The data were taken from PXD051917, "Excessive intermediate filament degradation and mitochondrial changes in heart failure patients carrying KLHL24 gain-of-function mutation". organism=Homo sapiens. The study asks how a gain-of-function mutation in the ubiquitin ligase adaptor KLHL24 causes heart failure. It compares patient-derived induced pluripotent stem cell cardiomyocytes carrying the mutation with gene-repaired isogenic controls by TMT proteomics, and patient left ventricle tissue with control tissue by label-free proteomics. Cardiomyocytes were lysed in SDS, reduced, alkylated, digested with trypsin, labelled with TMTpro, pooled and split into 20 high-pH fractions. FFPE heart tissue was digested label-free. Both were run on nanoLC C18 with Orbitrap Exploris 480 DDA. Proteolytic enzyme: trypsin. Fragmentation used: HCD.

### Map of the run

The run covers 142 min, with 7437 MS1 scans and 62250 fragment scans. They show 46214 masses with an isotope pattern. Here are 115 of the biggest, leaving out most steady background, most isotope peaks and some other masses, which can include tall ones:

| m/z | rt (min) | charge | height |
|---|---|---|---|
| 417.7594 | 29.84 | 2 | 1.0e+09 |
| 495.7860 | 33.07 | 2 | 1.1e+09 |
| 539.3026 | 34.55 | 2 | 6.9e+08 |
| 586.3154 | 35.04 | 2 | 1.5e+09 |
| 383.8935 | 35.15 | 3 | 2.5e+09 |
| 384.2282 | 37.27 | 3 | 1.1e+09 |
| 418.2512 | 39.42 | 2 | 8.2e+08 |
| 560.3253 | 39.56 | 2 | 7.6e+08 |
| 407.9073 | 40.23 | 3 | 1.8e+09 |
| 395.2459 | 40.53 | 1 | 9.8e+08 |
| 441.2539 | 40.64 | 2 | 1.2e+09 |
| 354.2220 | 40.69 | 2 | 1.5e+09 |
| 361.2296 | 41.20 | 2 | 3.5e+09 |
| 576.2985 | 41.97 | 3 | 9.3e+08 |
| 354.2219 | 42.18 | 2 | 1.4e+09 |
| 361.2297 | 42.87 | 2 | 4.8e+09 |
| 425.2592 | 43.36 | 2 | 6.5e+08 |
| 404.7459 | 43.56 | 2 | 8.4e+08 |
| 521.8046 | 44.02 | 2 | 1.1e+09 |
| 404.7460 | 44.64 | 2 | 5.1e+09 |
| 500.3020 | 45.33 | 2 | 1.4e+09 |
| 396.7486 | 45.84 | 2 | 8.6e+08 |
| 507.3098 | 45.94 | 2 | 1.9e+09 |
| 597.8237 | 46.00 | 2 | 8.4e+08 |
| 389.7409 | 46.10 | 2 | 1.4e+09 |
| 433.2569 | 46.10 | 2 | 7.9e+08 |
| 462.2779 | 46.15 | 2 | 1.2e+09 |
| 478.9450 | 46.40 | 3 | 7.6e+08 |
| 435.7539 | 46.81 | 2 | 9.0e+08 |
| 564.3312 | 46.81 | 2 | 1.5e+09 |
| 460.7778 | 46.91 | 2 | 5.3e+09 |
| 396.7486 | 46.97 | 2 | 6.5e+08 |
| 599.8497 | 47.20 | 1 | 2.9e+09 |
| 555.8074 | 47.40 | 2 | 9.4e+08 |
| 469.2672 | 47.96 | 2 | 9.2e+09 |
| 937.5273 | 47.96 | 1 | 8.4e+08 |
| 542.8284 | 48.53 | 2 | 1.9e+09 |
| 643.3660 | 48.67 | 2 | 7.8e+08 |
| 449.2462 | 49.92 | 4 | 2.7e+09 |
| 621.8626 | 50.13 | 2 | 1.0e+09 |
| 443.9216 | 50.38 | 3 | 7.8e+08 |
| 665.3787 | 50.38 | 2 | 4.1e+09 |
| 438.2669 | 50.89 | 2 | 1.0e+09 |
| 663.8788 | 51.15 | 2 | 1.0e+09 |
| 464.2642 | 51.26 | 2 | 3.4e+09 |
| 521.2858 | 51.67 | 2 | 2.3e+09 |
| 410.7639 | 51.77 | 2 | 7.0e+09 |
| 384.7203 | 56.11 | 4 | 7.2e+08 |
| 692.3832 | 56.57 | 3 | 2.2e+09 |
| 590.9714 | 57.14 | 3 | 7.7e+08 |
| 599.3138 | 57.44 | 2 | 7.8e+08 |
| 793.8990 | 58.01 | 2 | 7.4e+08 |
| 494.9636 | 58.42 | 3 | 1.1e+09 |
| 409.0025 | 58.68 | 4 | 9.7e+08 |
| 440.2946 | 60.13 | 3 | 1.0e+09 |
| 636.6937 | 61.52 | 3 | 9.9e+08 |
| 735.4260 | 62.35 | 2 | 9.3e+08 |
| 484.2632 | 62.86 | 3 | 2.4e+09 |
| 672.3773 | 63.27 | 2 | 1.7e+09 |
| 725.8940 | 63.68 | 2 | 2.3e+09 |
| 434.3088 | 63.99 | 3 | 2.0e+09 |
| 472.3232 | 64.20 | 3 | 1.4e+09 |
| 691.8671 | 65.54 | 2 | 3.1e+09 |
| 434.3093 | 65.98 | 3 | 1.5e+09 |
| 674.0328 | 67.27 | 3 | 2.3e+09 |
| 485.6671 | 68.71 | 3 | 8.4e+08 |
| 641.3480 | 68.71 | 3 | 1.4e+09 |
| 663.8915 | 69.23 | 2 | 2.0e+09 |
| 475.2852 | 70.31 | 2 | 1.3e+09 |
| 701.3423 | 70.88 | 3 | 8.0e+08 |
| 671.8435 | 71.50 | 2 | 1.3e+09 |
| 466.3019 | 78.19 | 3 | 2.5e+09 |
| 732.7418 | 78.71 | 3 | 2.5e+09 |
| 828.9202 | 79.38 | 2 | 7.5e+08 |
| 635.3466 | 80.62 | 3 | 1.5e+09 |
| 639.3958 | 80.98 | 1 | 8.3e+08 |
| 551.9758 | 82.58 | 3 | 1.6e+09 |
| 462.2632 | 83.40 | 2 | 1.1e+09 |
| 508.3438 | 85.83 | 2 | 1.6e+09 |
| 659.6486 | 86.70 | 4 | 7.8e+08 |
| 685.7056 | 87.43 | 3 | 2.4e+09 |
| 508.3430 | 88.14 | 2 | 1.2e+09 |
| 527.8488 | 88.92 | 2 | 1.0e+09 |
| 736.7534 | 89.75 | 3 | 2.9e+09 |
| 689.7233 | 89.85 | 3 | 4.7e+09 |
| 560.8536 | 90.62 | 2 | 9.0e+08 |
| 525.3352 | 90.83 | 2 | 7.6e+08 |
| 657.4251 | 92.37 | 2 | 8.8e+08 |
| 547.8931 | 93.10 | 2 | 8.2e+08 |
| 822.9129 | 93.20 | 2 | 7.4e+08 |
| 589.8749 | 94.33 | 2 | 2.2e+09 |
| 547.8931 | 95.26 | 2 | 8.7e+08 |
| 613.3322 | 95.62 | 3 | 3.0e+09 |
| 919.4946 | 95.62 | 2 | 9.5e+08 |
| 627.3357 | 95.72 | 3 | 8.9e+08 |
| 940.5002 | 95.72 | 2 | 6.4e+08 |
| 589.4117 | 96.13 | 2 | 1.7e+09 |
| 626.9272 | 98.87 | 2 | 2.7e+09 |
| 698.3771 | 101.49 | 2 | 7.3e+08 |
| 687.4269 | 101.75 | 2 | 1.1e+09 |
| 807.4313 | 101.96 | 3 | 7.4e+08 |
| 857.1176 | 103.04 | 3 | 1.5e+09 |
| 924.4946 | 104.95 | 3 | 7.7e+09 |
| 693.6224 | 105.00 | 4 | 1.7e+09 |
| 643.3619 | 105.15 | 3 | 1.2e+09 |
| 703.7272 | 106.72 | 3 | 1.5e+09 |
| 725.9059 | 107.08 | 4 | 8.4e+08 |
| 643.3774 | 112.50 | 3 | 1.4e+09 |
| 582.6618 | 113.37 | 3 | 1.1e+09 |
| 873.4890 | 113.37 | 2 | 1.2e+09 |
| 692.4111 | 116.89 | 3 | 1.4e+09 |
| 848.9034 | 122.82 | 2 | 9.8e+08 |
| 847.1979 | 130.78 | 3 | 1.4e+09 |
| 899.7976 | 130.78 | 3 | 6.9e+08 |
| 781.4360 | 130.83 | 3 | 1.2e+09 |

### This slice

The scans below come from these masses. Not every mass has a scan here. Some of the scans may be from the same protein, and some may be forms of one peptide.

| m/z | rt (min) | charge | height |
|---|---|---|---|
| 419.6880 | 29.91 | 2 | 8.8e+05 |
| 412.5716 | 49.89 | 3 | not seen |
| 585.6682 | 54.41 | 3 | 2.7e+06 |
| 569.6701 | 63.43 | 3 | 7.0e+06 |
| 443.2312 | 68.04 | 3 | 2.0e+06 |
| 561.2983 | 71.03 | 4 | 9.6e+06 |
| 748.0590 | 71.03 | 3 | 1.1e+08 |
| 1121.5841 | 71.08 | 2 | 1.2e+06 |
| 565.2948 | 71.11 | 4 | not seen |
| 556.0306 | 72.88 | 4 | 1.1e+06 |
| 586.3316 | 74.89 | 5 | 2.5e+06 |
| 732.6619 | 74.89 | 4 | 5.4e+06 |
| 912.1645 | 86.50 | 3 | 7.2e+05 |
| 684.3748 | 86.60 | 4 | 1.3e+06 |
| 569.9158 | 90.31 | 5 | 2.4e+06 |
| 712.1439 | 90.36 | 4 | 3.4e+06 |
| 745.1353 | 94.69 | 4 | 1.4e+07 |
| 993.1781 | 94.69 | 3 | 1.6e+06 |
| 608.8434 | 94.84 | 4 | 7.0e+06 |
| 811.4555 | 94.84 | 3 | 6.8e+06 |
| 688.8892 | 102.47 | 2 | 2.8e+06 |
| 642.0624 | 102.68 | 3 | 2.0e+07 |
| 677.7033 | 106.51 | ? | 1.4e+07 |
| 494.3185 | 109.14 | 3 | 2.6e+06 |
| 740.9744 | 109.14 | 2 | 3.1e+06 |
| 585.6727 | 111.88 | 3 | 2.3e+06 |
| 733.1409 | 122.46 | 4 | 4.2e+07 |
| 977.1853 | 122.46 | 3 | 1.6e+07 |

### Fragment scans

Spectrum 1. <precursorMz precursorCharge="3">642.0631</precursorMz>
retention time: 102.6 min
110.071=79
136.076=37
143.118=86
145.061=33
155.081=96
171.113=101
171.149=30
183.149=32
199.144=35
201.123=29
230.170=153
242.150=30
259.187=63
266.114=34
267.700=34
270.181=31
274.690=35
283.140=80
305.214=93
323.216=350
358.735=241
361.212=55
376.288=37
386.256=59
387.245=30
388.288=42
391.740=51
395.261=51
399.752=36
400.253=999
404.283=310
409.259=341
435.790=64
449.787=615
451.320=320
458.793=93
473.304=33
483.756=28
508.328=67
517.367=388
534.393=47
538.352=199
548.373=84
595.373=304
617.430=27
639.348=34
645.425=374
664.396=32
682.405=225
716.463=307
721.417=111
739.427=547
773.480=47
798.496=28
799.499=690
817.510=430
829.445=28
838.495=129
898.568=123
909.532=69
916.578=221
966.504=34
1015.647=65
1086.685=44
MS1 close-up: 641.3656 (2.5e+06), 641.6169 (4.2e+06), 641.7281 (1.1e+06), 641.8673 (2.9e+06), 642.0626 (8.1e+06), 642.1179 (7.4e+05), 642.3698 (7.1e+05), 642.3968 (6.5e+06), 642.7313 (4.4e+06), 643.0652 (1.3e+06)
Fragment annotation: 451.320 -> y1; 538.352 -> y2; 595.373 -> y3; 682.405 -> y4; 739.427 -> y5; 838.495 -> y6; 909.532 -> y7; 404.283 -> b1; 517.367 -> b2; 645.425 -> b3; 716.463 -> b4; 817.510 -> b5; 916.578 -> b6; 1015.647 -> b7; 1086.685 -> b8; 664.396 -> y4-H2O; 721.417 -> y5-H2O; 361.212 -> y5-H2O²⁺; 799.499 -> b5-H2O; 898.568 -> b6-H2O; 376.288 -> a1; 617.430 -> a3; 143.118 -> VA-CO internal; 145.061 -> GS internal; 171.113 -> VA internal; 171.149 -> VV-CO internal; 199.144 -> VV internal; 201.123 -> TV internal; 242.150 -> LQ internal; 270.181 -> VVA internal; 305.214 -> cleaved tag
Interpretation: [+304.2071]-VLQATVVAVGSGSK[+304.2071], 99%
From: 10 kDa heat shock protein, mitochondrial (HSPE1, P61604)

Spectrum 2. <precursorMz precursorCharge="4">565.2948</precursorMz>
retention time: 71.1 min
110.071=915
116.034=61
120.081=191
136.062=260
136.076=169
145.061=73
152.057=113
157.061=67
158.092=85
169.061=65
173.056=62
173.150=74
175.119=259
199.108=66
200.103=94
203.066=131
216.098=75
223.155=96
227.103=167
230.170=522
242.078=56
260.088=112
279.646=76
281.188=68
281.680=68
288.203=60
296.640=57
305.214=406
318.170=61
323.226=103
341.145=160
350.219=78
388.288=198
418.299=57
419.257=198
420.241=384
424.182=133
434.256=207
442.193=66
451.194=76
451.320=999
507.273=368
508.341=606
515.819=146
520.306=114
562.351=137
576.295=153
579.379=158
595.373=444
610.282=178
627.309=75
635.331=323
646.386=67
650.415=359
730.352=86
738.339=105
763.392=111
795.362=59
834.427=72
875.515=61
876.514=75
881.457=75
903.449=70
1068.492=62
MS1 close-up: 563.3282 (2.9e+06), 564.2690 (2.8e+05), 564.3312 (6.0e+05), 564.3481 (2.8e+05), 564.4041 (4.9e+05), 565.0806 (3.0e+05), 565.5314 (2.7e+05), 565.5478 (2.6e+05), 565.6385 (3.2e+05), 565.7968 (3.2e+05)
Fragment annotation: 451.320 -> y1; 579.379 -> y2; 650.415 -> y3; 419.257 -> b1; 520.306 -> b2; 635.331 -> b3; 763.392 -> b4; 834.427 -> b5; 1068.492 -> b7; 562.351 -> y2-NH3; 281.680 -> y2-NH3²⁺; 903.449 -> b6-H2O; 341.145 -> PEN internal; 442.193 -> PENT internal; 305.214 -> cleaved tag
Interpretation: [+304.2071]-NTDQASM[+15.9949]PENTVAQK[+304.2071], 99%
From: Myosin-10 (MYH10, P35580)

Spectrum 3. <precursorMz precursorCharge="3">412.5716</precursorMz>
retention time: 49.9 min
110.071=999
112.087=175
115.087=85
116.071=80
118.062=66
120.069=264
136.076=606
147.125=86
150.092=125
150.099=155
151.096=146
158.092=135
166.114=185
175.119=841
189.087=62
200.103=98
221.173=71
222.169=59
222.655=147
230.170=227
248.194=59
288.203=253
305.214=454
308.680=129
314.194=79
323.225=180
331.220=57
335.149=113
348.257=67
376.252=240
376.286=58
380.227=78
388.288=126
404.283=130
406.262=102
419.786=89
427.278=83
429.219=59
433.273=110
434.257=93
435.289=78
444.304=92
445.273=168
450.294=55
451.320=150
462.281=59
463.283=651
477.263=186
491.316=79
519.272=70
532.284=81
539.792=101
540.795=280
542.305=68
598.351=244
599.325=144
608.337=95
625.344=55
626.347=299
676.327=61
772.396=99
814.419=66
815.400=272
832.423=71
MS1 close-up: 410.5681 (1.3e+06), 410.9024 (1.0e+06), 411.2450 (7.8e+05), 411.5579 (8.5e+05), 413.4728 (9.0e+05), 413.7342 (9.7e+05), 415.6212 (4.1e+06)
Fragment annotation: 175.119 -> y1; 288.203 -> y2; 444.304 -> y3; 222.655 -> y3²⁺; 308.680 -> y5²⁺; 832.423 -> y7; 404.283 -> b1; 491.316 -> b2; 158.092 -> y1-NH3; 427.278 -> y3-NH3; 542.305 -> y4-NH3; 599.325 -> y5-NH3; 814.419 -> y7-H2O; 815.400 -> y7-NH3; 376.286 -> a1; 112.087 -> Imm-R-NH3; 305.214 -> cleaved tag
Interpretation: [+304.2071]-VSEGDRLR, 99%
From: Myosin-10 (MYH10, P35580)

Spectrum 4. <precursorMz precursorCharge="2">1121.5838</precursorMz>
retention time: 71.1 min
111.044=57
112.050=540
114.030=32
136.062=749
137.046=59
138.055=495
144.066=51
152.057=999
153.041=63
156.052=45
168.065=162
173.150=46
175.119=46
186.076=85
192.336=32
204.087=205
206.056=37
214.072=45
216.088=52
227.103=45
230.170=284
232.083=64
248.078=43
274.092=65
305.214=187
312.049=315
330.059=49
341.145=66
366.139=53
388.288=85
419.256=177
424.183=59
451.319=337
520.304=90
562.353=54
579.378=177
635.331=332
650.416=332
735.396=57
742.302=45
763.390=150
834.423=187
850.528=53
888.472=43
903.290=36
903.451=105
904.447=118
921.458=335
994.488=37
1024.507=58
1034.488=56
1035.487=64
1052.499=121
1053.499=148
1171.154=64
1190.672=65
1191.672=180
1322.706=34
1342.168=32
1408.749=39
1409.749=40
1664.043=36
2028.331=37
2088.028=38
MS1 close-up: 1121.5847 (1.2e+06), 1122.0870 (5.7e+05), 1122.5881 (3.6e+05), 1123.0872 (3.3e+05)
Compared with scan 2, this peptide measures about 16.00 Da lighter. The peaks in common include that scan's b1, b2, b3, b4, b5, y1, y2 and y3. Moved by the same mass: that scan's b7 to 1052.499.
Fragment annotation: 451.319 -> y1; 579.378 -> y2; 650.416 -> y3; 850.528 -> y5; 1190.672 -> y8; 1408.749 -> y10; 419.256 -> b1; 520.304 -> b2; 635.331 -> b3; 763.390 -> b4; 834.423 -> b5; 921.458 -> b6; 1052.499 -> b7; 562.353 -> y2-NH3; 903.451 -> b6-H2O; 1034.488 -> b7-H2O; 735.396 -> a4; 1024.507 -> a7; 341.145 -> PEN internal; 305.214 -> cleaved tag; 904.447 -> b6-H2O isotope; 1035.487 -> b7-H2O isotope; 1053.499 -> b7 isotope; 1409.749 -> y10 isotope
Interpretation: [+304.2071]-NTDQASMPENTVAQK[+304.2071], 99%
From: Myosin-10 (MYH10, P35580)

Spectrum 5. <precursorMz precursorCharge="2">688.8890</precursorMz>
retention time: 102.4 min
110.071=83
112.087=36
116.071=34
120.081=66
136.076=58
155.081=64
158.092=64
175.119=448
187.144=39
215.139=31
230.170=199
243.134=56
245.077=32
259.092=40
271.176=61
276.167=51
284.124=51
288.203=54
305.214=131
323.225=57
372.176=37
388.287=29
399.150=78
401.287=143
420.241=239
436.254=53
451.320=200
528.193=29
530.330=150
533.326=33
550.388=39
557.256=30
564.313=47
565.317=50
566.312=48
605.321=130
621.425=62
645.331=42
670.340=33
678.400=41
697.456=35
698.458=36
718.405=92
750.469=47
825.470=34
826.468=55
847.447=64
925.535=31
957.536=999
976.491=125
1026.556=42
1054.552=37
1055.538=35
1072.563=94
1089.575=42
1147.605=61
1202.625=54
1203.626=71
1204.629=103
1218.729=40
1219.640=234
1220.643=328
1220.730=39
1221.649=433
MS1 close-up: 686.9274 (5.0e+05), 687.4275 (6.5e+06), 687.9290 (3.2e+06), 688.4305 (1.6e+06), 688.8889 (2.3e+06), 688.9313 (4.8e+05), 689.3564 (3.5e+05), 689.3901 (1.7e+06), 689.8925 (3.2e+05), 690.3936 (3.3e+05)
Fragment annotation: 175.119 -> y1; 288.203 -> y2; 401.287 -> y3; 530.330 -> y4; 957.536 -> y9; 420.241 -> b1; 605.321 -> b4; 718.405 -> b5; 847.447 -> b6; 976.491 -> b7; 1089.575 -> b8; 158.092 -> y1-NH3; 271.176 -> y2-NH3; 826.468 -> y7-NH3; 215.139 -> LE-CO internal; 243.134 -> LE internal; 259.092 -> EE internal; 372.176 -> LEE internal; 112.087 -> Imm-R-NH3; 305.214 -> cleaved tag
Interpretation: [+304.2071]-N[+0.9840]GGALEELIR, 99%
From: Dehydrogenase/reductase SDR family member 7B (DHRS7B, Q6IAN0)

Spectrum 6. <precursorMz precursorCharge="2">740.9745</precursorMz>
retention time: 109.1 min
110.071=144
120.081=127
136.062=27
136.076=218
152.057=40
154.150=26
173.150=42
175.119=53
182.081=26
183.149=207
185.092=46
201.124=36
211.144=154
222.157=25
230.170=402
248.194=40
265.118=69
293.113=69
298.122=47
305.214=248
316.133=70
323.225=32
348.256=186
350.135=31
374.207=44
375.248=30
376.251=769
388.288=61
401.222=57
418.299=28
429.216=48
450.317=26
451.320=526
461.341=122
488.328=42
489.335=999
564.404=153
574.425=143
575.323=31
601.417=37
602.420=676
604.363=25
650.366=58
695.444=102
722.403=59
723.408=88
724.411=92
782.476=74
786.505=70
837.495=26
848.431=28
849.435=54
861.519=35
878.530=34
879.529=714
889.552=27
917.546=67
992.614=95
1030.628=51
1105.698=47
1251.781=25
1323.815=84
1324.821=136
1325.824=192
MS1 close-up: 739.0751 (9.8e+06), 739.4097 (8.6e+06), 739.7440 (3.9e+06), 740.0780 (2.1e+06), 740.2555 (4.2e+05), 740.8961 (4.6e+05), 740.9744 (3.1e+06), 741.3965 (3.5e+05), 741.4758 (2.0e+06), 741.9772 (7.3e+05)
Fragment annotation: 451.320 -> y1; 564.404 -> y2; 695.444 -> y3; 782.476 -> y4; 879.529 -> y5; 992.614 -> y6; 1105.698 -> y7; 376.251 -> b1; 489.335 -> b2; 602.420 -> b3; 786.505 -> b5; 917.546 -> b6; 1030.628 -> b7; 861.519 -> y5-H2O; 348.256 -> a1; 461.341 -> a2; 574.425 -> a3; 889.552 -> a6; 183.149 -> LP-CO internal; 185.092 -> PS internal; 211.144 -> LP internal; 298.122 -> PSM-H2O internal; 316.133 -> PSM internal; 429.216 -> LPSM internal; 305.214 -> cleaved tag
Interpretation: [+304.2071]-ALLPSMIK[+304.2071], 99%
From: Dehydrogenase/reductase SDR family member 7B (DHRS7B, Q6IAN0)

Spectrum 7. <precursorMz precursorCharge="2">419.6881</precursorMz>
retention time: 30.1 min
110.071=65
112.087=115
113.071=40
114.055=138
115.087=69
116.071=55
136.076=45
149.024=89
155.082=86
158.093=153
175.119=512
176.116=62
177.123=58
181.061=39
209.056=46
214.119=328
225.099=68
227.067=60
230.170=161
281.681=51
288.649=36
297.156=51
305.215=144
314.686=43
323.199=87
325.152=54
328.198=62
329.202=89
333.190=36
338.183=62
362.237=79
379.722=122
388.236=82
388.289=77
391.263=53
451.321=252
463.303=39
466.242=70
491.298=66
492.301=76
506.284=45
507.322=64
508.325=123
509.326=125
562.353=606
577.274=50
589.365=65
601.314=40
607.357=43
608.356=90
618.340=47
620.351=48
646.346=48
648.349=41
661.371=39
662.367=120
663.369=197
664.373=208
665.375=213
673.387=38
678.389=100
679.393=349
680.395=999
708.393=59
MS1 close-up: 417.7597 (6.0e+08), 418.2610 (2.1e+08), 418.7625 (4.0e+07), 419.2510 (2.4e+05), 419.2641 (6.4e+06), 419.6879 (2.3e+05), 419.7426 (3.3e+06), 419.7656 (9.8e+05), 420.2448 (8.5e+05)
Fragment annotation: nothing assigned
Interpretation: unassigned

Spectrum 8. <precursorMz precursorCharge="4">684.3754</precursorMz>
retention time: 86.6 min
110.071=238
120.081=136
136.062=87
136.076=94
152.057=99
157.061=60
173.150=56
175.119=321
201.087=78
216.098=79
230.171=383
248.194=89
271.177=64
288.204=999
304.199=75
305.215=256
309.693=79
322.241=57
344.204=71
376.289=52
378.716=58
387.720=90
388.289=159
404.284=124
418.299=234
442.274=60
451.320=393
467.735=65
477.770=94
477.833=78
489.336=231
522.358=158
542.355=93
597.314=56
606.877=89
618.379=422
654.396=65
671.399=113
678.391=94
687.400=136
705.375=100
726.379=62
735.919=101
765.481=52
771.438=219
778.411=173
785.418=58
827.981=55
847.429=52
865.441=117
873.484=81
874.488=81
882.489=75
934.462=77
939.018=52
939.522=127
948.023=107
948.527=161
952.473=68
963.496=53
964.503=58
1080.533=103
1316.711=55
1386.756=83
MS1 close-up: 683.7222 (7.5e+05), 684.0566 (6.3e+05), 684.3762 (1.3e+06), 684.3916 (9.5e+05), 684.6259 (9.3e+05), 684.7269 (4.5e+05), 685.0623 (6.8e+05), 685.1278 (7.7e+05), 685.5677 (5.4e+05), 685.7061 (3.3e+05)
Fragment annotation: 451.320 -> y1; 522.358 -> y2; 477.833 -> y3²⁺; 542.355 -> y4²⁺; 606.877 -> y5²⁺; 671.399 -> y6²⁺; 735.919 -> y7²⁺; 771.438 -> y8²⁺; 827.981 -> y9²⁺; 418.299 -> b1; 489.336 -> b2; 618.379 -> b3; 778.411 -> b4; 865.441 -> b5; 952.473 -> b6; 1080.533 -> b7; 847.429 -> b5-H2O; 934.462 -> b6-H2O; 305.215 -> cleaved tag
Interpretation: [+304.2071]-IAEC[+57.0215]SSQLAEEEEK[+304.2071]AK[+304.2071], 99%
From: Myosin-10 (MYH10, P35580)

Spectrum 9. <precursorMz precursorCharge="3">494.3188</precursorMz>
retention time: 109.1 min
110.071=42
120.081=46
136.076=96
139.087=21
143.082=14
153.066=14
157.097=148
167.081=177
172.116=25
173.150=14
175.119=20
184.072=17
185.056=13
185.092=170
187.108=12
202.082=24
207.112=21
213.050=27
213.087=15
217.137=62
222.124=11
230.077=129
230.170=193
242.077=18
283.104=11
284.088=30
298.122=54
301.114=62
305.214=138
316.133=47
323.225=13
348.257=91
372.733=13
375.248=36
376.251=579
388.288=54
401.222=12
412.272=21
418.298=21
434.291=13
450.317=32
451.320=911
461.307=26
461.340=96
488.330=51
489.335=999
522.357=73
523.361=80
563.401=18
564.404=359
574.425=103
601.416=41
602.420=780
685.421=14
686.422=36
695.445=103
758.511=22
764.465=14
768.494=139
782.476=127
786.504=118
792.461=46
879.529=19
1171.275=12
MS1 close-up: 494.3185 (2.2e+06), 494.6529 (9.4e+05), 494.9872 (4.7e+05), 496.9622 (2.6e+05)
Same neutral mass as scan 6, at another charge and at about the same time. Shared peaks include scan 6's b2, b3, b5, y1, y2, y3, y4 and y5.
Fragment annotation: 451.320 -> y1; 564.404 -> y2; 695.445 -> y3; 782.476 -> y4; 879.529 -> y5; 376.251 -> b1; 489.335 -> b2; 602.420 -> b3; 786.504 -> b5; 434.291 -> y1-NH3; 764.465 -> y4-H2O; 768.494 -> b5-H2O; 348.257 -> a1; 461.340 -> a2; 574.425 -> a3; 758.511 -> a5; 157.097 -> PS-CO internal; 167.081 -> PS-H2O internal; 185.092 -> PS internal; 298.122 -> PSM-H2O internal; 316.133 -> PSM internal; 305.214 -> cleaved tag
Interpretation: [+304.2071]-ALLPSMIK[+304.2071], 99%
From: Dehydrogenase/reductase SDR family member 7B (DHRS7B, Q6IAN0)

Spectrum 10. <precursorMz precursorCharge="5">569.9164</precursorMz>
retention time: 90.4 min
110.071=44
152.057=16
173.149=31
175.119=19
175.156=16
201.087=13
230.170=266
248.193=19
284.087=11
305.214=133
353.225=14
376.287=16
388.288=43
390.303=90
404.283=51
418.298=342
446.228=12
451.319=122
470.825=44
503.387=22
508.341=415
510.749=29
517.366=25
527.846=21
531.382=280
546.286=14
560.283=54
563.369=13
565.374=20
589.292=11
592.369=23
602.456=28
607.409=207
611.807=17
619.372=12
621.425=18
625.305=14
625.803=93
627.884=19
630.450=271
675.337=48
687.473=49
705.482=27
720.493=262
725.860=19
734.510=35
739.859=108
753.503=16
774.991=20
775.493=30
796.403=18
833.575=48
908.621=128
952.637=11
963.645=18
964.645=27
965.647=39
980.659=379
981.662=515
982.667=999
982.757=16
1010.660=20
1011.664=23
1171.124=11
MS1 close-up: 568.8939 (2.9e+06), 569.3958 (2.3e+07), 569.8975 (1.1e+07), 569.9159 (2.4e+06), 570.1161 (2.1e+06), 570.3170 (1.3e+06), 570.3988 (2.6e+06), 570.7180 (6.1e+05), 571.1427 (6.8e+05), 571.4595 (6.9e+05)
Fragment annotation: 451.319 -> y1; 470.825 -> y3²⁺; 527.846 -> y4²⁺; 592.369 -> y5²⁺; 627.884 -> y6²⁺; 446.228 -> b5²⁺; 510.749 -> b6²⁺; 560.283 -> b7²⁺; 625.803 -> b8²⁺; 675.337 -> b9²⁺; 739.859 -> b10²⁺; 796.403 -> b11²⁺; 619.372 -> y6-NH3²⁺; 305.214 -> cleaved tag
Interpretation: [+304.2071]-EERGDEVMVELAENGK[+304.2071]K[+304.2071], 90%
From: Myosin-10 (MYH10, P35580)

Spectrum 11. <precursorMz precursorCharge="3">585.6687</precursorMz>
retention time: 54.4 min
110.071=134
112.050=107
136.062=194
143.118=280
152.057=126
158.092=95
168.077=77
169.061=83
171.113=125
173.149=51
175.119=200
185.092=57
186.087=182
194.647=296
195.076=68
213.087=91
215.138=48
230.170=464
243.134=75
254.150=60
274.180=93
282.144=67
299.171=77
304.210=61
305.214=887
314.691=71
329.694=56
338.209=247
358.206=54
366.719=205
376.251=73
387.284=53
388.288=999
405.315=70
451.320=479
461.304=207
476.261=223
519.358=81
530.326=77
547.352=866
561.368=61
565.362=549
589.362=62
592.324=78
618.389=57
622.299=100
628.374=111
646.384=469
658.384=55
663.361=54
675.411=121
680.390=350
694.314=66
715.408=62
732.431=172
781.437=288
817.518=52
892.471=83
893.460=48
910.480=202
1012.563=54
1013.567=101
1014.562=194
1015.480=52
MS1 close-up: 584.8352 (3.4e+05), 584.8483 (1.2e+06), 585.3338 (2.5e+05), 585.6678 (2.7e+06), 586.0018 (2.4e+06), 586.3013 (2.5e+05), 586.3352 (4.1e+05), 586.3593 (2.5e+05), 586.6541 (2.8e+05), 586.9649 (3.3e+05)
Fragment annotation: 451.320 -> y1; 565.362 -> y2; 680.390 -> y3; 781.437 -> y4; 910.480 -> y5; 547.352 -> b2; 274.180 -> b2²⁺; 675.411 -> b3; 338.209 -> b3²⁺; 732.431 -> b4; 366.719 -> b4²⁺; 663.361 -> y3-NH3; 892.471 -> y5-H2O; 893.460 -> y5-NH3; 530.326 -> b2-NH3; 658.384 -> b3-NH3; 329.694 -> b3-NH3²⁺; 715.408 -> b4-NH3; 358.206 -> b4-NH3²⁺; 519.358 -> a2; 299.171 -> QGL internal; 618.389 -> K[+304.2071]QG internal; 305.214 -> cleaved tag
Interpretation: NK[+304.2071]QGLETDNK[+304.2071], 99%
From: Myosin-10 (MYH10, P35580)

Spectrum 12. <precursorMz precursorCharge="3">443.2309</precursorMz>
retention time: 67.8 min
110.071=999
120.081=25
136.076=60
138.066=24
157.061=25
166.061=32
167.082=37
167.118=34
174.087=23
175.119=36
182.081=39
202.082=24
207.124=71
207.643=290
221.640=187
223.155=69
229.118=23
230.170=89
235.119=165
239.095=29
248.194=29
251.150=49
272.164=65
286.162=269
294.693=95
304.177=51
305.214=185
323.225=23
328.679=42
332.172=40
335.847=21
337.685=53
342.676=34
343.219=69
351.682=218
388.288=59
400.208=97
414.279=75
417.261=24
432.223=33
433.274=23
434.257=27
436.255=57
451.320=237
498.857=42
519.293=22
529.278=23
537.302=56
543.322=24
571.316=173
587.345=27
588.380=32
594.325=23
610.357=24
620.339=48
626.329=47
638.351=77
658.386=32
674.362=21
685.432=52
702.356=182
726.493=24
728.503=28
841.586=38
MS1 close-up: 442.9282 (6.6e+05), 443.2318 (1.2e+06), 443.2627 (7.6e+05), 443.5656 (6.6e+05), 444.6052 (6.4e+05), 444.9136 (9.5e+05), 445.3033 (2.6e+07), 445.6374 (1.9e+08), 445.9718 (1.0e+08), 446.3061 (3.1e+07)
Fragment annotation: 182.081 -> y1; 432.223 -> y3; 529.278 -> y4; 626.329 -> y5; 221.640 -> b1²⁺; 571.316 -> b2; 286.162 -> b2²⁺; 702.356 -> b3; 351.682 -> b3²⁺; 400.208 -> b4²⁺; 342.676 -> b3-H2O²⁺; 414.279 -> a1; 543.322 -> a2; 674.362 -> a3; 207.124 -> PH-CO internal; 223.155 -> HI-CO internal; 235.119 -> PH internal; 251.150 -> HI internal; 332.172 -> PPH internal; 110.071 -> Imm-H; 136.076 -> Imm-Y; 305.214 -> cleaved tag
Interpretation: [+304.2071]-HEMPPHIY, 95%
From: Myosin-10 (MYH10, P35580) (or a close relative)

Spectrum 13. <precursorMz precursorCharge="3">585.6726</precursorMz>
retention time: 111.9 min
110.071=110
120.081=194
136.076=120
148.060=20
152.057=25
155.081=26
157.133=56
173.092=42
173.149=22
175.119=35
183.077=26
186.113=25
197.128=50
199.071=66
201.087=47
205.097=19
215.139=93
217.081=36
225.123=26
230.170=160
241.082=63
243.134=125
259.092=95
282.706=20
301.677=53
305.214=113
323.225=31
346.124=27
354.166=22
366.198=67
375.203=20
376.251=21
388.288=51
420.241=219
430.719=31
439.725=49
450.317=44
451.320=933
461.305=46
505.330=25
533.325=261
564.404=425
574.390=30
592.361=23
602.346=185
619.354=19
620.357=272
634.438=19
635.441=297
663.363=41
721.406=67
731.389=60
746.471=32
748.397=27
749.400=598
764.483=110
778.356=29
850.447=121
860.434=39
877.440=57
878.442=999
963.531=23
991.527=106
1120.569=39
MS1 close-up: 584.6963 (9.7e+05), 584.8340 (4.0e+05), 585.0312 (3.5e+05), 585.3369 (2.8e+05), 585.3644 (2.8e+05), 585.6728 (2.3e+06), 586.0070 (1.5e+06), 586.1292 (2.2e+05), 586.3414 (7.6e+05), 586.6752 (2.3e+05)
Fragment annotation: 451.320 -> y1; 564.404 -> y2; 282.706 -> y2²⁺; 635.441 -> y3; 764.483 -> y4; 420.241 -> b1; 533.325 -> b2; 620.357 -> b3; 749.400 -> b4; 878.442 -> b5; 991.527 -> b6; 1120.569 -> b7; 746.471 -> y4-H2O; 602.346 -> b3-H2O; 731.389 -> b4-H2O; 860.434 -> b5-H2O; 505.330 -> a2; 592.361 -> a3; 721.406 -> a4; 850.447 -> a5; 963.531 -> a6; 173.092 -> EA-CO internal; 183.077 -> EA-H2O internal; 199.071 -> SE-H2O internal; 201.087 -> EA internal; 215.139 -> EL-CO internal; 217.081 -> SE internal; 225.123 -> EL-H2O internal; 241.082 -> EE-H2O internal; 243.134 -> EL internal; 259.092 -> EE internal; 346.124 -> SEE internal; 305.214 -> cleaved tag
Interpretation: [+304.2071]-DLSEELEALK[+304.2071], 99%
From: Myosin-10 (MYH10, P35580)

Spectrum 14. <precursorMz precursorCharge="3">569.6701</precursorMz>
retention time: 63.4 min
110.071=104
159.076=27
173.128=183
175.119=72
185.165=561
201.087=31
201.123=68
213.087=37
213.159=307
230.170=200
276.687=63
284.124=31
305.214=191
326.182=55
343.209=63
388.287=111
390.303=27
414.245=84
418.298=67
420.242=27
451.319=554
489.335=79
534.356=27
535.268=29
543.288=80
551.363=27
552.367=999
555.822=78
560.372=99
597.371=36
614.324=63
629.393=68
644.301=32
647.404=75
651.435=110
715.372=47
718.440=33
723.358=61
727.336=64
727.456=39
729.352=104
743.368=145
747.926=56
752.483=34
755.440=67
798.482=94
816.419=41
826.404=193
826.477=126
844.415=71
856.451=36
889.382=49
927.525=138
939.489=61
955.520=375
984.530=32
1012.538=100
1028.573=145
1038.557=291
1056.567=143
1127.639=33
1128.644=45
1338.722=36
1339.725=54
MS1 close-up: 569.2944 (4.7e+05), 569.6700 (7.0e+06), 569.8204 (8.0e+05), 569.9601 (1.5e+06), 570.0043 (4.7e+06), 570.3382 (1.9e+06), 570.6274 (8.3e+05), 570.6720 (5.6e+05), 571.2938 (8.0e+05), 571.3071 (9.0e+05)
Fragment annotation: 451.319 -> y1; 552.367 -> y2; 276.687 -> y2²⁺; 651.435 -> y3; 752.483 -> y4; 555.822 -> y8²⁺; 747.926 -> y11²⁺; 213.159 -> b2; 597.371 -> b5; 755.440 -> b7; 826.477 -> b8; 955.520 -> b9; 1056.567 -> b10; 534.356 -> y2-H2O; 1038.557 -> b10-H2O; 185.165 -> a2; 798.482 -> a8; 927.525 -> a9; 1028.573 -> a10; 159.076 -> SA internal; 173.128 -> TV-CO internal; 201.087 -> AE internal; 201.123 -> TV internal; 305.214 -> cleaved tag
Interpretation: VLVERSAAETVTK[+304.2071], 99%
From: 10 kDa heat shock protein, mitochondrial (HSPE1, P61604)

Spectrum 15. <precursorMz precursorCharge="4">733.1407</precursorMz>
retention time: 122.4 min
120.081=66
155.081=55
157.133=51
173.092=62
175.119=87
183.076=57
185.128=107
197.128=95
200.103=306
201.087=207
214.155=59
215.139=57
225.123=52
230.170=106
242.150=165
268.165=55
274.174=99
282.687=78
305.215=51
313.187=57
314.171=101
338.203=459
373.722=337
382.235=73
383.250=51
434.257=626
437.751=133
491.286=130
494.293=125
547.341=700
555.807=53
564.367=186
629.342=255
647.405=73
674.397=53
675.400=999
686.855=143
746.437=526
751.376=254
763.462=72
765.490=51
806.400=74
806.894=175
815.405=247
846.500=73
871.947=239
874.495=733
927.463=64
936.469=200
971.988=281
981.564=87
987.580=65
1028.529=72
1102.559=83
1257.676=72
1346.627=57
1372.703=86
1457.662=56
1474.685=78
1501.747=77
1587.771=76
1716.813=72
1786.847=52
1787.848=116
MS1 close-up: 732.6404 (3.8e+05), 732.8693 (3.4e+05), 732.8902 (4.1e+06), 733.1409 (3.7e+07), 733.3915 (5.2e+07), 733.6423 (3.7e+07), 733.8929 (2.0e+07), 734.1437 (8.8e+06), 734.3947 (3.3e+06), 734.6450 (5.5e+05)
Fragment annotation: 175.119 -> y1; 765.490 -> y4; 383.250 -> y4²⁺; 981.564 -> y6; 491.286 -> y6²⁺; 555.807 -> y7²⁺; 1257.676 -> y8; 629.342 -> y8²⁺; 1372.703 -> y9; 686.855 -> y9²⁺; 1501.747 -> y10; 751.376 -> y10²⁺; 815.405 -> y11²⁺; 871.947 -> y12²⁺; 936.469 -> y13²⁺; 971.988 -> y14²⁺; 1028.529 -> y15²⁺; 434.257 -> b1; 547.341 -> b2; 675.400 -> b3; 746.437 -> b4; 874.495 -> b5; 987.580 -> b6; 806.400 -> y11-H2O²⁺; 806.894 -> y11-NH3²⁺; 927.463 -> y13-H2O²⁺; 647.405 -> a3; 846.500 -> a5; 157.133 -> IA-CO internal; 173.092 -> AE-CO internal; 183.076 -> AE-H2O internal; 185.128 -> IA internal; 200.103 -> QA internal; 201.087 -> AE internal; 214.155 -> LQ-CO internal; 242.150 -> LQ internal; 313.187 -> LQA internal; 314.171 -> IAE internal; 120.081 -> Imm-F; 305.215 -> cleaved tag
Interpretation: [+304.2071]-ELQAQIAELQEDFESEK[+304.2071]ASR, 99%
From: Myosin-10 (MYH10, P35580)

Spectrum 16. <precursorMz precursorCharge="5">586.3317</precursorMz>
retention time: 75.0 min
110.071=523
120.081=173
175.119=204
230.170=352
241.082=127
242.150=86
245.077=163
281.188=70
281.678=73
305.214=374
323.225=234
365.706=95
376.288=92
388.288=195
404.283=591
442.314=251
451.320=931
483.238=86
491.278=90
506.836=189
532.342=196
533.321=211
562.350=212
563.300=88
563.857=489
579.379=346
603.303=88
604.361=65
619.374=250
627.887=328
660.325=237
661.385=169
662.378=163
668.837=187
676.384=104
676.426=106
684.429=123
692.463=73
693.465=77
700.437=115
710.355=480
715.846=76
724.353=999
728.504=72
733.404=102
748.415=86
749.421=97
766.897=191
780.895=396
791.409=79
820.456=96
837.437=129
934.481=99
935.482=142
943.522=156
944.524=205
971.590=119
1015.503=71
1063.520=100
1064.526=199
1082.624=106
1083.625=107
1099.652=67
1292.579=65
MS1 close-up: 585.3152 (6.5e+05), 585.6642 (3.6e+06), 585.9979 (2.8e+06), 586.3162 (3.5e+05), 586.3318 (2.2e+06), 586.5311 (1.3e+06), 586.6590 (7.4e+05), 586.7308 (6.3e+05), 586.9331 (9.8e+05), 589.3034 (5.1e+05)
Fragment annotation: 451.320 -> y1; 442.314 -> y2²⁺; 506.836 -> y3²⁺; 563.857 -> y4²⁺; 627.887 -> y5²⁺; 684.429 -> y6²⁺; 404.283 -> b1; 533.321 -> b2; 791.409 -> b4; 603.303 -> b7²⁺; 660.325 -> b8²⁺; 724.353 -> b9²⁺; 780.895 -> b10²⁺; 837.437 -> b11²⁺; 619.374 -> y5-NH3²⁺; 715.846 -> b9-NH3²⁺; 376.288 -> a1; 242.150 -> QI internal; 562.350 -> EK[+304.2071] internal; 305.214 -> cleaved tag
Interpretation: [+304.2071]-VEEEEERNQILQNEK[+304.2071]K[+304.2071], 99%
From: Myosin-10 (MYH10, P35580)
Likely also present: [+304.2071]-VQESADELQK[+304.2071] [z=3] - 532.342 -> b2; 579.379 -> y2; 661.385 -> b3; 692.463 -> y3; 748.415 -> b4; 934.481 -> b6; 1063.520 -> b7

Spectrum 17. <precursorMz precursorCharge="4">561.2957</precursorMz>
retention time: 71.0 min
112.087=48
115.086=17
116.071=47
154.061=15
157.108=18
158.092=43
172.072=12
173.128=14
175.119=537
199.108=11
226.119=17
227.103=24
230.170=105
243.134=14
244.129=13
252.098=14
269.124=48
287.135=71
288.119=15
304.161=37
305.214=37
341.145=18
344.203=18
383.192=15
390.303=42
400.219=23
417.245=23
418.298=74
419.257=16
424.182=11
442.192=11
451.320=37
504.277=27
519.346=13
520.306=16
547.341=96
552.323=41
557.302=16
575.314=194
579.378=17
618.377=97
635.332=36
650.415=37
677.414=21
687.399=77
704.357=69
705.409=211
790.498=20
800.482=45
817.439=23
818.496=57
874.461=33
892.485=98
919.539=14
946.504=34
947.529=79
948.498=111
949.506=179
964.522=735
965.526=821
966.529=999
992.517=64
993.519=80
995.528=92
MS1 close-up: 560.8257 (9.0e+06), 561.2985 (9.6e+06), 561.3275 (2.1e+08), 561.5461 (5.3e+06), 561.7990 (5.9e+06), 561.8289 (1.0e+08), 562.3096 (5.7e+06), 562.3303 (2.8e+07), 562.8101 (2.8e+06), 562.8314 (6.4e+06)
The same neutral mass as scan 4, at another charge and at about the same time. Recurring here: that scan's b1, b2, b3, y1, y2 and y3.
Fragment annotation: 451.320 -> y1; 579.378 -> y2; 650.415 -> y3; 419.257 -> b1; 520.306 -> b2; 635.332 -> b3; 305.214 -> cleaved tag
Interpretation: [+304.2071]-NTDQASMPENTVAQK[+304.2071], 90%
From: Myosin-10 (MYH10, P35580)

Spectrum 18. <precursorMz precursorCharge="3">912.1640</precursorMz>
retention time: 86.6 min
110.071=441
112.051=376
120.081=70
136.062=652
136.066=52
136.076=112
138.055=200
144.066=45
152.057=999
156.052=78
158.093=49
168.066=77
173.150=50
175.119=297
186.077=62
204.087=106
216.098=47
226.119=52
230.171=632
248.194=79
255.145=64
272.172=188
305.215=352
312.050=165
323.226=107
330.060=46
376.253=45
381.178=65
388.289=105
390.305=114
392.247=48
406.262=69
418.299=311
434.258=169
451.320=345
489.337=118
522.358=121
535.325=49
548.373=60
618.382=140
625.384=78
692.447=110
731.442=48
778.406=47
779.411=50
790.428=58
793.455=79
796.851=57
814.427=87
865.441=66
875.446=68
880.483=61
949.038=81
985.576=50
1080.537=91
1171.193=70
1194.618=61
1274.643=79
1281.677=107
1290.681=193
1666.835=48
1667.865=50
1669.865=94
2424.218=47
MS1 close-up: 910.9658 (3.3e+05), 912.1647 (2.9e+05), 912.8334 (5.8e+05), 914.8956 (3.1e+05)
The same neutral mass as scan 8, at another charge and at about the same time. The peaks in common include that scan's b1, b2, b3, b4, b5, b7, y1 and y2.
Fragment annotation: 451.320 -> y1; 522.358 -> y2; 418.299 -> b1; 489.337 -> b2; 618.382 -> b3; 778.406 -> b4; 865.441 -> b5; 1080.537 -> b7; 390.305 -> a1; 305.215 -> cleaved tag
Interpretation: [+304.2071]-IAEC[+57.0215]SSQLAEEEEK[+304.2071]AK[+304.2071], 99%
From: Myosin-10 (MYH10, P35580)

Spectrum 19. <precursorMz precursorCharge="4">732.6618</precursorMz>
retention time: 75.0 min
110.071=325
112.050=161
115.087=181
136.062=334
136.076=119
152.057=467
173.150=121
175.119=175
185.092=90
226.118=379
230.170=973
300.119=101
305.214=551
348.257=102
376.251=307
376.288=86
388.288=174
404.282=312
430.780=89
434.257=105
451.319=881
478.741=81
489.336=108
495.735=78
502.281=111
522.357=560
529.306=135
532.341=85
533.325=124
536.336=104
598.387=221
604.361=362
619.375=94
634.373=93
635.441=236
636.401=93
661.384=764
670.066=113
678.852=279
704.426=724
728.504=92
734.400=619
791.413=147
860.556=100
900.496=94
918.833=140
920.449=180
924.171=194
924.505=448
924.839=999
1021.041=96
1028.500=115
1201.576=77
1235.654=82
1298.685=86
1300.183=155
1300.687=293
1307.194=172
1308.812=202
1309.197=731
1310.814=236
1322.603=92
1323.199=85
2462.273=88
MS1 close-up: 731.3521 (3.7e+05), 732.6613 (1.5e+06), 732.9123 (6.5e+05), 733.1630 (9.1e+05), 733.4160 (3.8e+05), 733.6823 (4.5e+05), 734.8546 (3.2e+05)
Same neutral mass as scan 16, at another charge and at about the same time. Shared peaks include scan 16's b1, b2, b4 and y1.
Fragment annotation: 451.319 -> y1; 670.066 -> y11³⁺; 404.282 -> b1; 533.325 -> b2; 791.413 -> b4; 920.449 -> b5; 619.375 -> y5-NH3²⁺; 376.288 -> a1; 634.373 -> a3; 305.214 -> cleaved tag
Interpretation: [+304.2071]-VEEEEERNQILQNEK[+304.2071]K[+304.2071], 90%
From: Myosin-10 (MYH10, P35580)

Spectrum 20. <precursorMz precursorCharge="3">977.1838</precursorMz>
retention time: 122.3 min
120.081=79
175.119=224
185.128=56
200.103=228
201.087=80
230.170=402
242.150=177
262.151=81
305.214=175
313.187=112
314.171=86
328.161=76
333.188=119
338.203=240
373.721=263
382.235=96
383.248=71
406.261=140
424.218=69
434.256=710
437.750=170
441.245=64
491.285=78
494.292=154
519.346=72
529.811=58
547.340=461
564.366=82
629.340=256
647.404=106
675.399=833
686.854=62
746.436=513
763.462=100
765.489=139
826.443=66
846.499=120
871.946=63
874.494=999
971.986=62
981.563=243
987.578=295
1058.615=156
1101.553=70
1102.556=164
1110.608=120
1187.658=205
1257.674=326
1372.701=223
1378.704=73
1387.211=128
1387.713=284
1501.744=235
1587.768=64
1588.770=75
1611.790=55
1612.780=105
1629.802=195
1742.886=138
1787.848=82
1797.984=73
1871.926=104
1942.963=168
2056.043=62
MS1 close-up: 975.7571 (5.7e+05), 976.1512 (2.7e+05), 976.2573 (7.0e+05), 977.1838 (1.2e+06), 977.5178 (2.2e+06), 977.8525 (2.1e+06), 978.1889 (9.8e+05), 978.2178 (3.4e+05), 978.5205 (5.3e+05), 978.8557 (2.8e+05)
Same neutral mass as scan 15, in a different charge state and at about the same time. Shared peaks include scan 15's y6²⁺, y8, y8²⁺, y9, y9²⁺, y10, y12²⁺ and y14²⁺.
Fragment annotation: 175.119 -> y1; 262.151 -> y2; 333.188 -> y3; 765.489 -> y4; 383.248 -> y4²⁺; 981.563 -> y6; 491.285 -> y6²⁺; 1110.608 -> y7; 1257.674 -> y8; 629.340 -> y8²⁺; 1372.701 -> y9; 686.854 -> y9²⁺; 1501.744 -> y10; 1629.802 -> y11; 1742.886 -> y12; 871.946 -> y12²⁺; 1871.926 -> y13; 1942.963 -> y14; 971.986 -> y14²⁺; 2056.043 -> y15; 434.256 -> b1; 547.340 -> b2; 675.399 -> b3; 746.436 -> b4; 874.494 -> b5; 987.578 -> b6; 1058.615 -> b7; 1187.658 -> b8; 1611.790 -> y11-H2O; 1612.780 -> y11-NH3; 406.261 -> a1; 519.346 -> a2; 647.404 -> a3; 846.499 -> a5; 185.128 -> IA internal; 200.103 -> QA internal; 201.087 -> AE internal; 242.150 -> LQ internal; 313.187 -> LQA internal; 314.171 -> IAE internal; 328.161 -> QAQ internal; 441.245 -> LQAQ internal; 120.081 -> Imm-F; 305.214 -> cleaved tag
Interpretation: [+304.2071]-ELQAQIAELQEDFESEK[+304.2071]ASR, 99%
From: Myosin-10 (MYH10, P35580)

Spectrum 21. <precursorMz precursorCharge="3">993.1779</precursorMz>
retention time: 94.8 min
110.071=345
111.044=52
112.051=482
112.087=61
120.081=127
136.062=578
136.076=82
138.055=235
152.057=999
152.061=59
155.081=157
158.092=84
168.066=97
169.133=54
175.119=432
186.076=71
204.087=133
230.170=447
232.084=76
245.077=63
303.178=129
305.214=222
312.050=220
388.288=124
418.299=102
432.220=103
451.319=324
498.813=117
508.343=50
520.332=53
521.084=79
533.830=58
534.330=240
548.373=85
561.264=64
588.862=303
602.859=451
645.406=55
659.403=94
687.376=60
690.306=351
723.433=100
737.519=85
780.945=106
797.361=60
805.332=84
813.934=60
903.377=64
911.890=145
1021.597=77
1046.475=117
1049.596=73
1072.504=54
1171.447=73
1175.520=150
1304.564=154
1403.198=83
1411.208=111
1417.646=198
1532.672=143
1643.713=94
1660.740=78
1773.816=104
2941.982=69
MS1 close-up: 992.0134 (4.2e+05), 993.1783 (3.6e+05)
Fragment annotation: 175.119 -> y1; 303.178 -> y3; 432.220 -> y4; 561.264 -> y5; 690.306 -> y6; 805.332 -> y7; 1046.475 -> y9; 1175.520 -> y10; 1304.564 -> y11; 1417.646 -> y12; 1532.672 -> y13; 1660.740 -> y14; 1773.816 -> y15; 737.519 -> b1; 498.813 -> b3²⁺; 534.330 -> b4²⁺; 602.859 -> b5²⁺; 659.403 -> b6²⁺; 723.433 -> b7²⁺; 780.945 -> b8²⁺; 158.092 -> y1-NH3; 1643.713 -> y14-NH3; 110.071 -> Imm-H; 112.087 -> Imm-R-NH3; 305.214 -> cleaved tag
Interpretation: [+304.2071]-K[+304.2071]MQAHIQDLEEQLDEEEGAR, 99%
From: Myosin-10 (MYH10, P35580)

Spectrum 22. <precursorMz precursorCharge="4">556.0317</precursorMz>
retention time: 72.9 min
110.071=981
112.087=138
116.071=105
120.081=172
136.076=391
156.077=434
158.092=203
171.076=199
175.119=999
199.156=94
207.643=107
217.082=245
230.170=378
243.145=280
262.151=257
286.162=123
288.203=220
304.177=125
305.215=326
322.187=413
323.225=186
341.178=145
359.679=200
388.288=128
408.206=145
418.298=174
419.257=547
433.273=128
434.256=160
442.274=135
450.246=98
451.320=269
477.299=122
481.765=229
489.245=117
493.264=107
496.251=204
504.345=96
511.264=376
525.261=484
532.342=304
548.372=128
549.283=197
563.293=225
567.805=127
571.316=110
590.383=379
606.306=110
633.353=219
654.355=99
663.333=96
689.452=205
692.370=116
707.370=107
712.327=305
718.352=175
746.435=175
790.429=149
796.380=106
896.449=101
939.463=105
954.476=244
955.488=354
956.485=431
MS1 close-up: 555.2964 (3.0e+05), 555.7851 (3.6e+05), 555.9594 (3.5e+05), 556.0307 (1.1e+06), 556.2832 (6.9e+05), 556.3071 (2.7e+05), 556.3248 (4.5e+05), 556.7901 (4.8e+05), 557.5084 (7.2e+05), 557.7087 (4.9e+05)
Fragment annotation: 175.119 -> y1; 496.251 -> y4; 712.327 -> y6; 896.449 -> y8; 442.274 -> b1; 571.316 -> b2; 286.162 -> b2²⁺; 718.352 -> b3; 359.679 -> b3²⁺; 408.206 -> b4²⁺; 525.261 -> b6²⁺; 663.333 -> b8²⁺; 158.092 -> y1-NH3; 654.355 -> b3-CH4SO; 511.264 -> PHIY internal; 110.071 -> Imm-H; 112.087 -> Imm-R-NH3; 136.076 -> Imm-Y; 305.215 -> cleaved tag
Interpretation: [+304.2071]-HEM[+15.9949]PPHIYAISESAYR, 99%
From: Myosin-10 (MYH10, P35580)

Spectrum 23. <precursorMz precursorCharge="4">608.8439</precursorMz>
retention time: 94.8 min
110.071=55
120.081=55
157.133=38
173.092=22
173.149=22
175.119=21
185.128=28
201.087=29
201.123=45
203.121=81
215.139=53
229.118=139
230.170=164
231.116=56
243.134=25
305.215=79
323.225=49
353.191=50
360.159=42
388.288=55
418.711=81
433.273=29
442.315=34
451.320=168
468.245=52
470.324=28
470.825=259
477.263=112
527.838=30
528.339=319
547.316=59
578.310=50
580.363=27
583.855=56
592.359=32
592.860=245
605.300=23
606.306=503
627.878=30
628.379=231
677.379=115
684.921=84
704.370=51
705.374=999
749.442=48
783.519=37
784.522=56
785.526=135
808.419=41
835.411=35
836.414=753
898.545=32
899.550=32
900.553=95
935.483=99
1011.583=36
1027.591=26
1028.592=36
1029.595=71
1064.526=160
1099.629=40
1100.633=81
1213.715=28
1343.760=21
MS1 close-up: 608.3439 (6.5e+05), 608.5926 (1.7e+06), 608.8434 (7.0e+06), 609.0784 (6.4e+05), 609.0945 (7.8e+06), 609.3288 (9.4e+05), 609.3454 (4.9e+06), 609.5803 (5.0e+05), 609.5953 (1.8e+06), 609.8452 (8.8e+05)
Fragment annotation: 451.320 -> y1; 442.315 -> y2²⁺; 470.825 -> y3²⁺; 528.339 -> y4²⁺; 592.860 -> y5²⁺; 628.379 -> y6²⁺; 684.921 -> y7²⁺; 749.442 -> y8²⁺; 477.263 -> b2; 606.306 -> b3; 705.374 -> b4; 836.414 -> b5; 935.483 -> b6; 1064.526 -> b7; 583.855 -> y5-H2O²⁺; 578.310 -> a3; 677.379 -> a4; 808.419 -> a5; 157.133 -> LA-CO internal; 173.092 -> AE-CO internal; 185.128 -> LA internal; 201.087 -> AE internal; 201.123 -> EV-CO internal; 203.121 -> VM-CO internal; 215.139 -> EL-CO internal; 229.118 -> EV internal; 231.116 -> VM internal; 243.134 -> EL internal; 360.159 -> EVM internal; 305.215 -> cleaved tag
Interpretation: [+304.2071]-GDEVMVELAEN[+0.9840]GK[+304.2071]K[+304.2071], 99%
From: Myosin-10 (MYH10, P35580)

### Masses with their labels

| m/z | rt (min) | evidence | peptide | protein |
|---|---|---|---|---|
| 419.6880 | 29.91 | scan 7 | unknown | - |
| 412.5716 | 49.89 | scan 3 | [+304.2071]-VSEGDRLR | MYH10 |
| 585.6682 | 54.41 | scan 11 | NK[+304.2071]QGLETDNK[+304.2071] | MYH10 |
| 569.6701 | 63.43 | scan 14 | VLVERSAAETVTK[+304.2071] | HSPE1 |
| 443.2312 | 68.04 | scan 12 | [+304.2071]-HEMPPHIY | MYH10 (or a close relative) |
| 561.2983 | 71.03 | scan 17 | [+304.2071]-NTDQASMPENTVAQK[+304.2071] | MYH10 |
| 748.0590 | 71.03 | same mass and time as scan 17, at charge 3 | [+304.2071]-NTDQASMPENTVAQK[+304.2071] | MYH10 |
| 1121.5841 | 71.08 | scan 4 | [+304.2071]-NTDQASMPENTVAQK[+304.2071] | MYH10 |
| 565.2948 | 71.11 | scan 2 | [+304.2071]-NTDQASM[+15.9949]PENTVAQK[+304.2071] | MYH10 |
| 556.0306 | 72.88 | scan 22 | [+304.2071]-HEM[+15.9949]PPHIYAISESAYR | MYH10 |
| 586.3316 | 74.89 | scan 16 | [+304.2071]-VEEEEERNQILQNEK[+304.2071]K[+304.2071] | MYH10 |
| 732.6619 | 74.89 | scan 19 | [+304.2071]-VEEEEERNQILQNEK[+304.2071]K[+304.2071] | MYH10 |
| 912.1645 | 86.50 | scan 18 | [+304.2071]-IAEC[+57.0215]SSQLAEEEEK[+304.2071]AK[+304.2071] | MYH10 |
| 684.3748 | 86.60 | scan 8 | [+304.2071]-IAEC[+57.0215]SSQLAEEEEK[+304.2071]AK[+304.2071] | MYH10 |
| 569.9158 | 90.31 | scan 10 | [+304.2071]-EERGDEVMVELAENGK[+304.2071]K[+304.2071] | MYH10 |
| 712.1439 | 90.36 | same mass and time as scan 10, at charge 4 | [+304.2071]-EERGDEVMVELAENGK[+304.2071]K[+304.2071] | MYH10 |
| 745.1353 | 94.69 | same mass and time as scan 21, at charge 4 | [+304.2071]-K[+304.2071]MQAHIQDLEEQLDEEEGAR | MYH10 |
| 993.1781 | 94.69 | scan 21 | [+304.2071]-K[+304.2071]MQAHIQDLEEQLDEEEGAR | MYH10 |
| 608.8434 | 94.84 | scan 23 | [+304.2071]-GDEVMVELAEN[+0.9840]GK[+304.2071]K[+304.2071] | MYH10 |
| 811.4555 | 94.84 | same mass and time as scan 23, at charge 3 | [+304.2071]-GDEVMVELAEN[+0.9840]GK[+304.2071]K[+304.2071] | MYH10 |
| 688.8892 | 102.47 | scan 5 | [+304.2071]-N[+0.9840]GGALEELIR | DHRS7B |
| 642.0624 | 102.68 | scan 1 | [+304.2071]-VLQATVVAVGSGSK[+304.2071] | HSPE1 |
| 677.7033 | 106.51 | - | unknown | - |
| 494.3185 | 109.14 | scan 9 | [+304.2071]-ALLPSMIK[+304.2071] | DHRS7B |
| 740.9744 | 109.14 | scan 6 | [+304.2071]-ALLPSMIK[+304.2071] | DHRS7B |
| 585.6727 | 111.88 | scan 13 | [+304.2071]-DLSEELEALK[+304.2071] | MYH10 |
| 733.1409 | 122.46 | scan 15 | [+304.2071]-ELQAQIAELQEDFESEK[+304.2071]ASR | MYH10 |
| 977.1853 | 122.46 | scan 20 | [+304.2071]-ELQAQIAELQEDFESEK[+304.2071]ASR | MYH10 |

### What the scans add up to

- Scans 1 and 14: 2 peptides of 10 kDa heat shock protein, mitochondrial (HSPE1, P61604). These scans cover residues 16-28 and 41-54 of its 102 residues.
- Scans 2, 3, 4, 8, 10, 11, 12, 13, 15, 16, 17, 18, 19, 20, 21, 22 and 23: 12 peptides of Myosin-10 (MYH10, P35580). These scans cover residues 52-68, 148-163, 366-380, 931-966, 1008-1023, 1115-1134, 1143-1152, 1225-1234 and 1268-1275 of its 1976 residues. 1 of the peptides could also come from a close relative.
- Scans 5, 6 and 9: 2 peptides of Dehydrogenase/reductase SDR family member 7B (DHRS7B, Q6IAN0). These scans cover residues 85-94 and 176-183 of its 325 residues.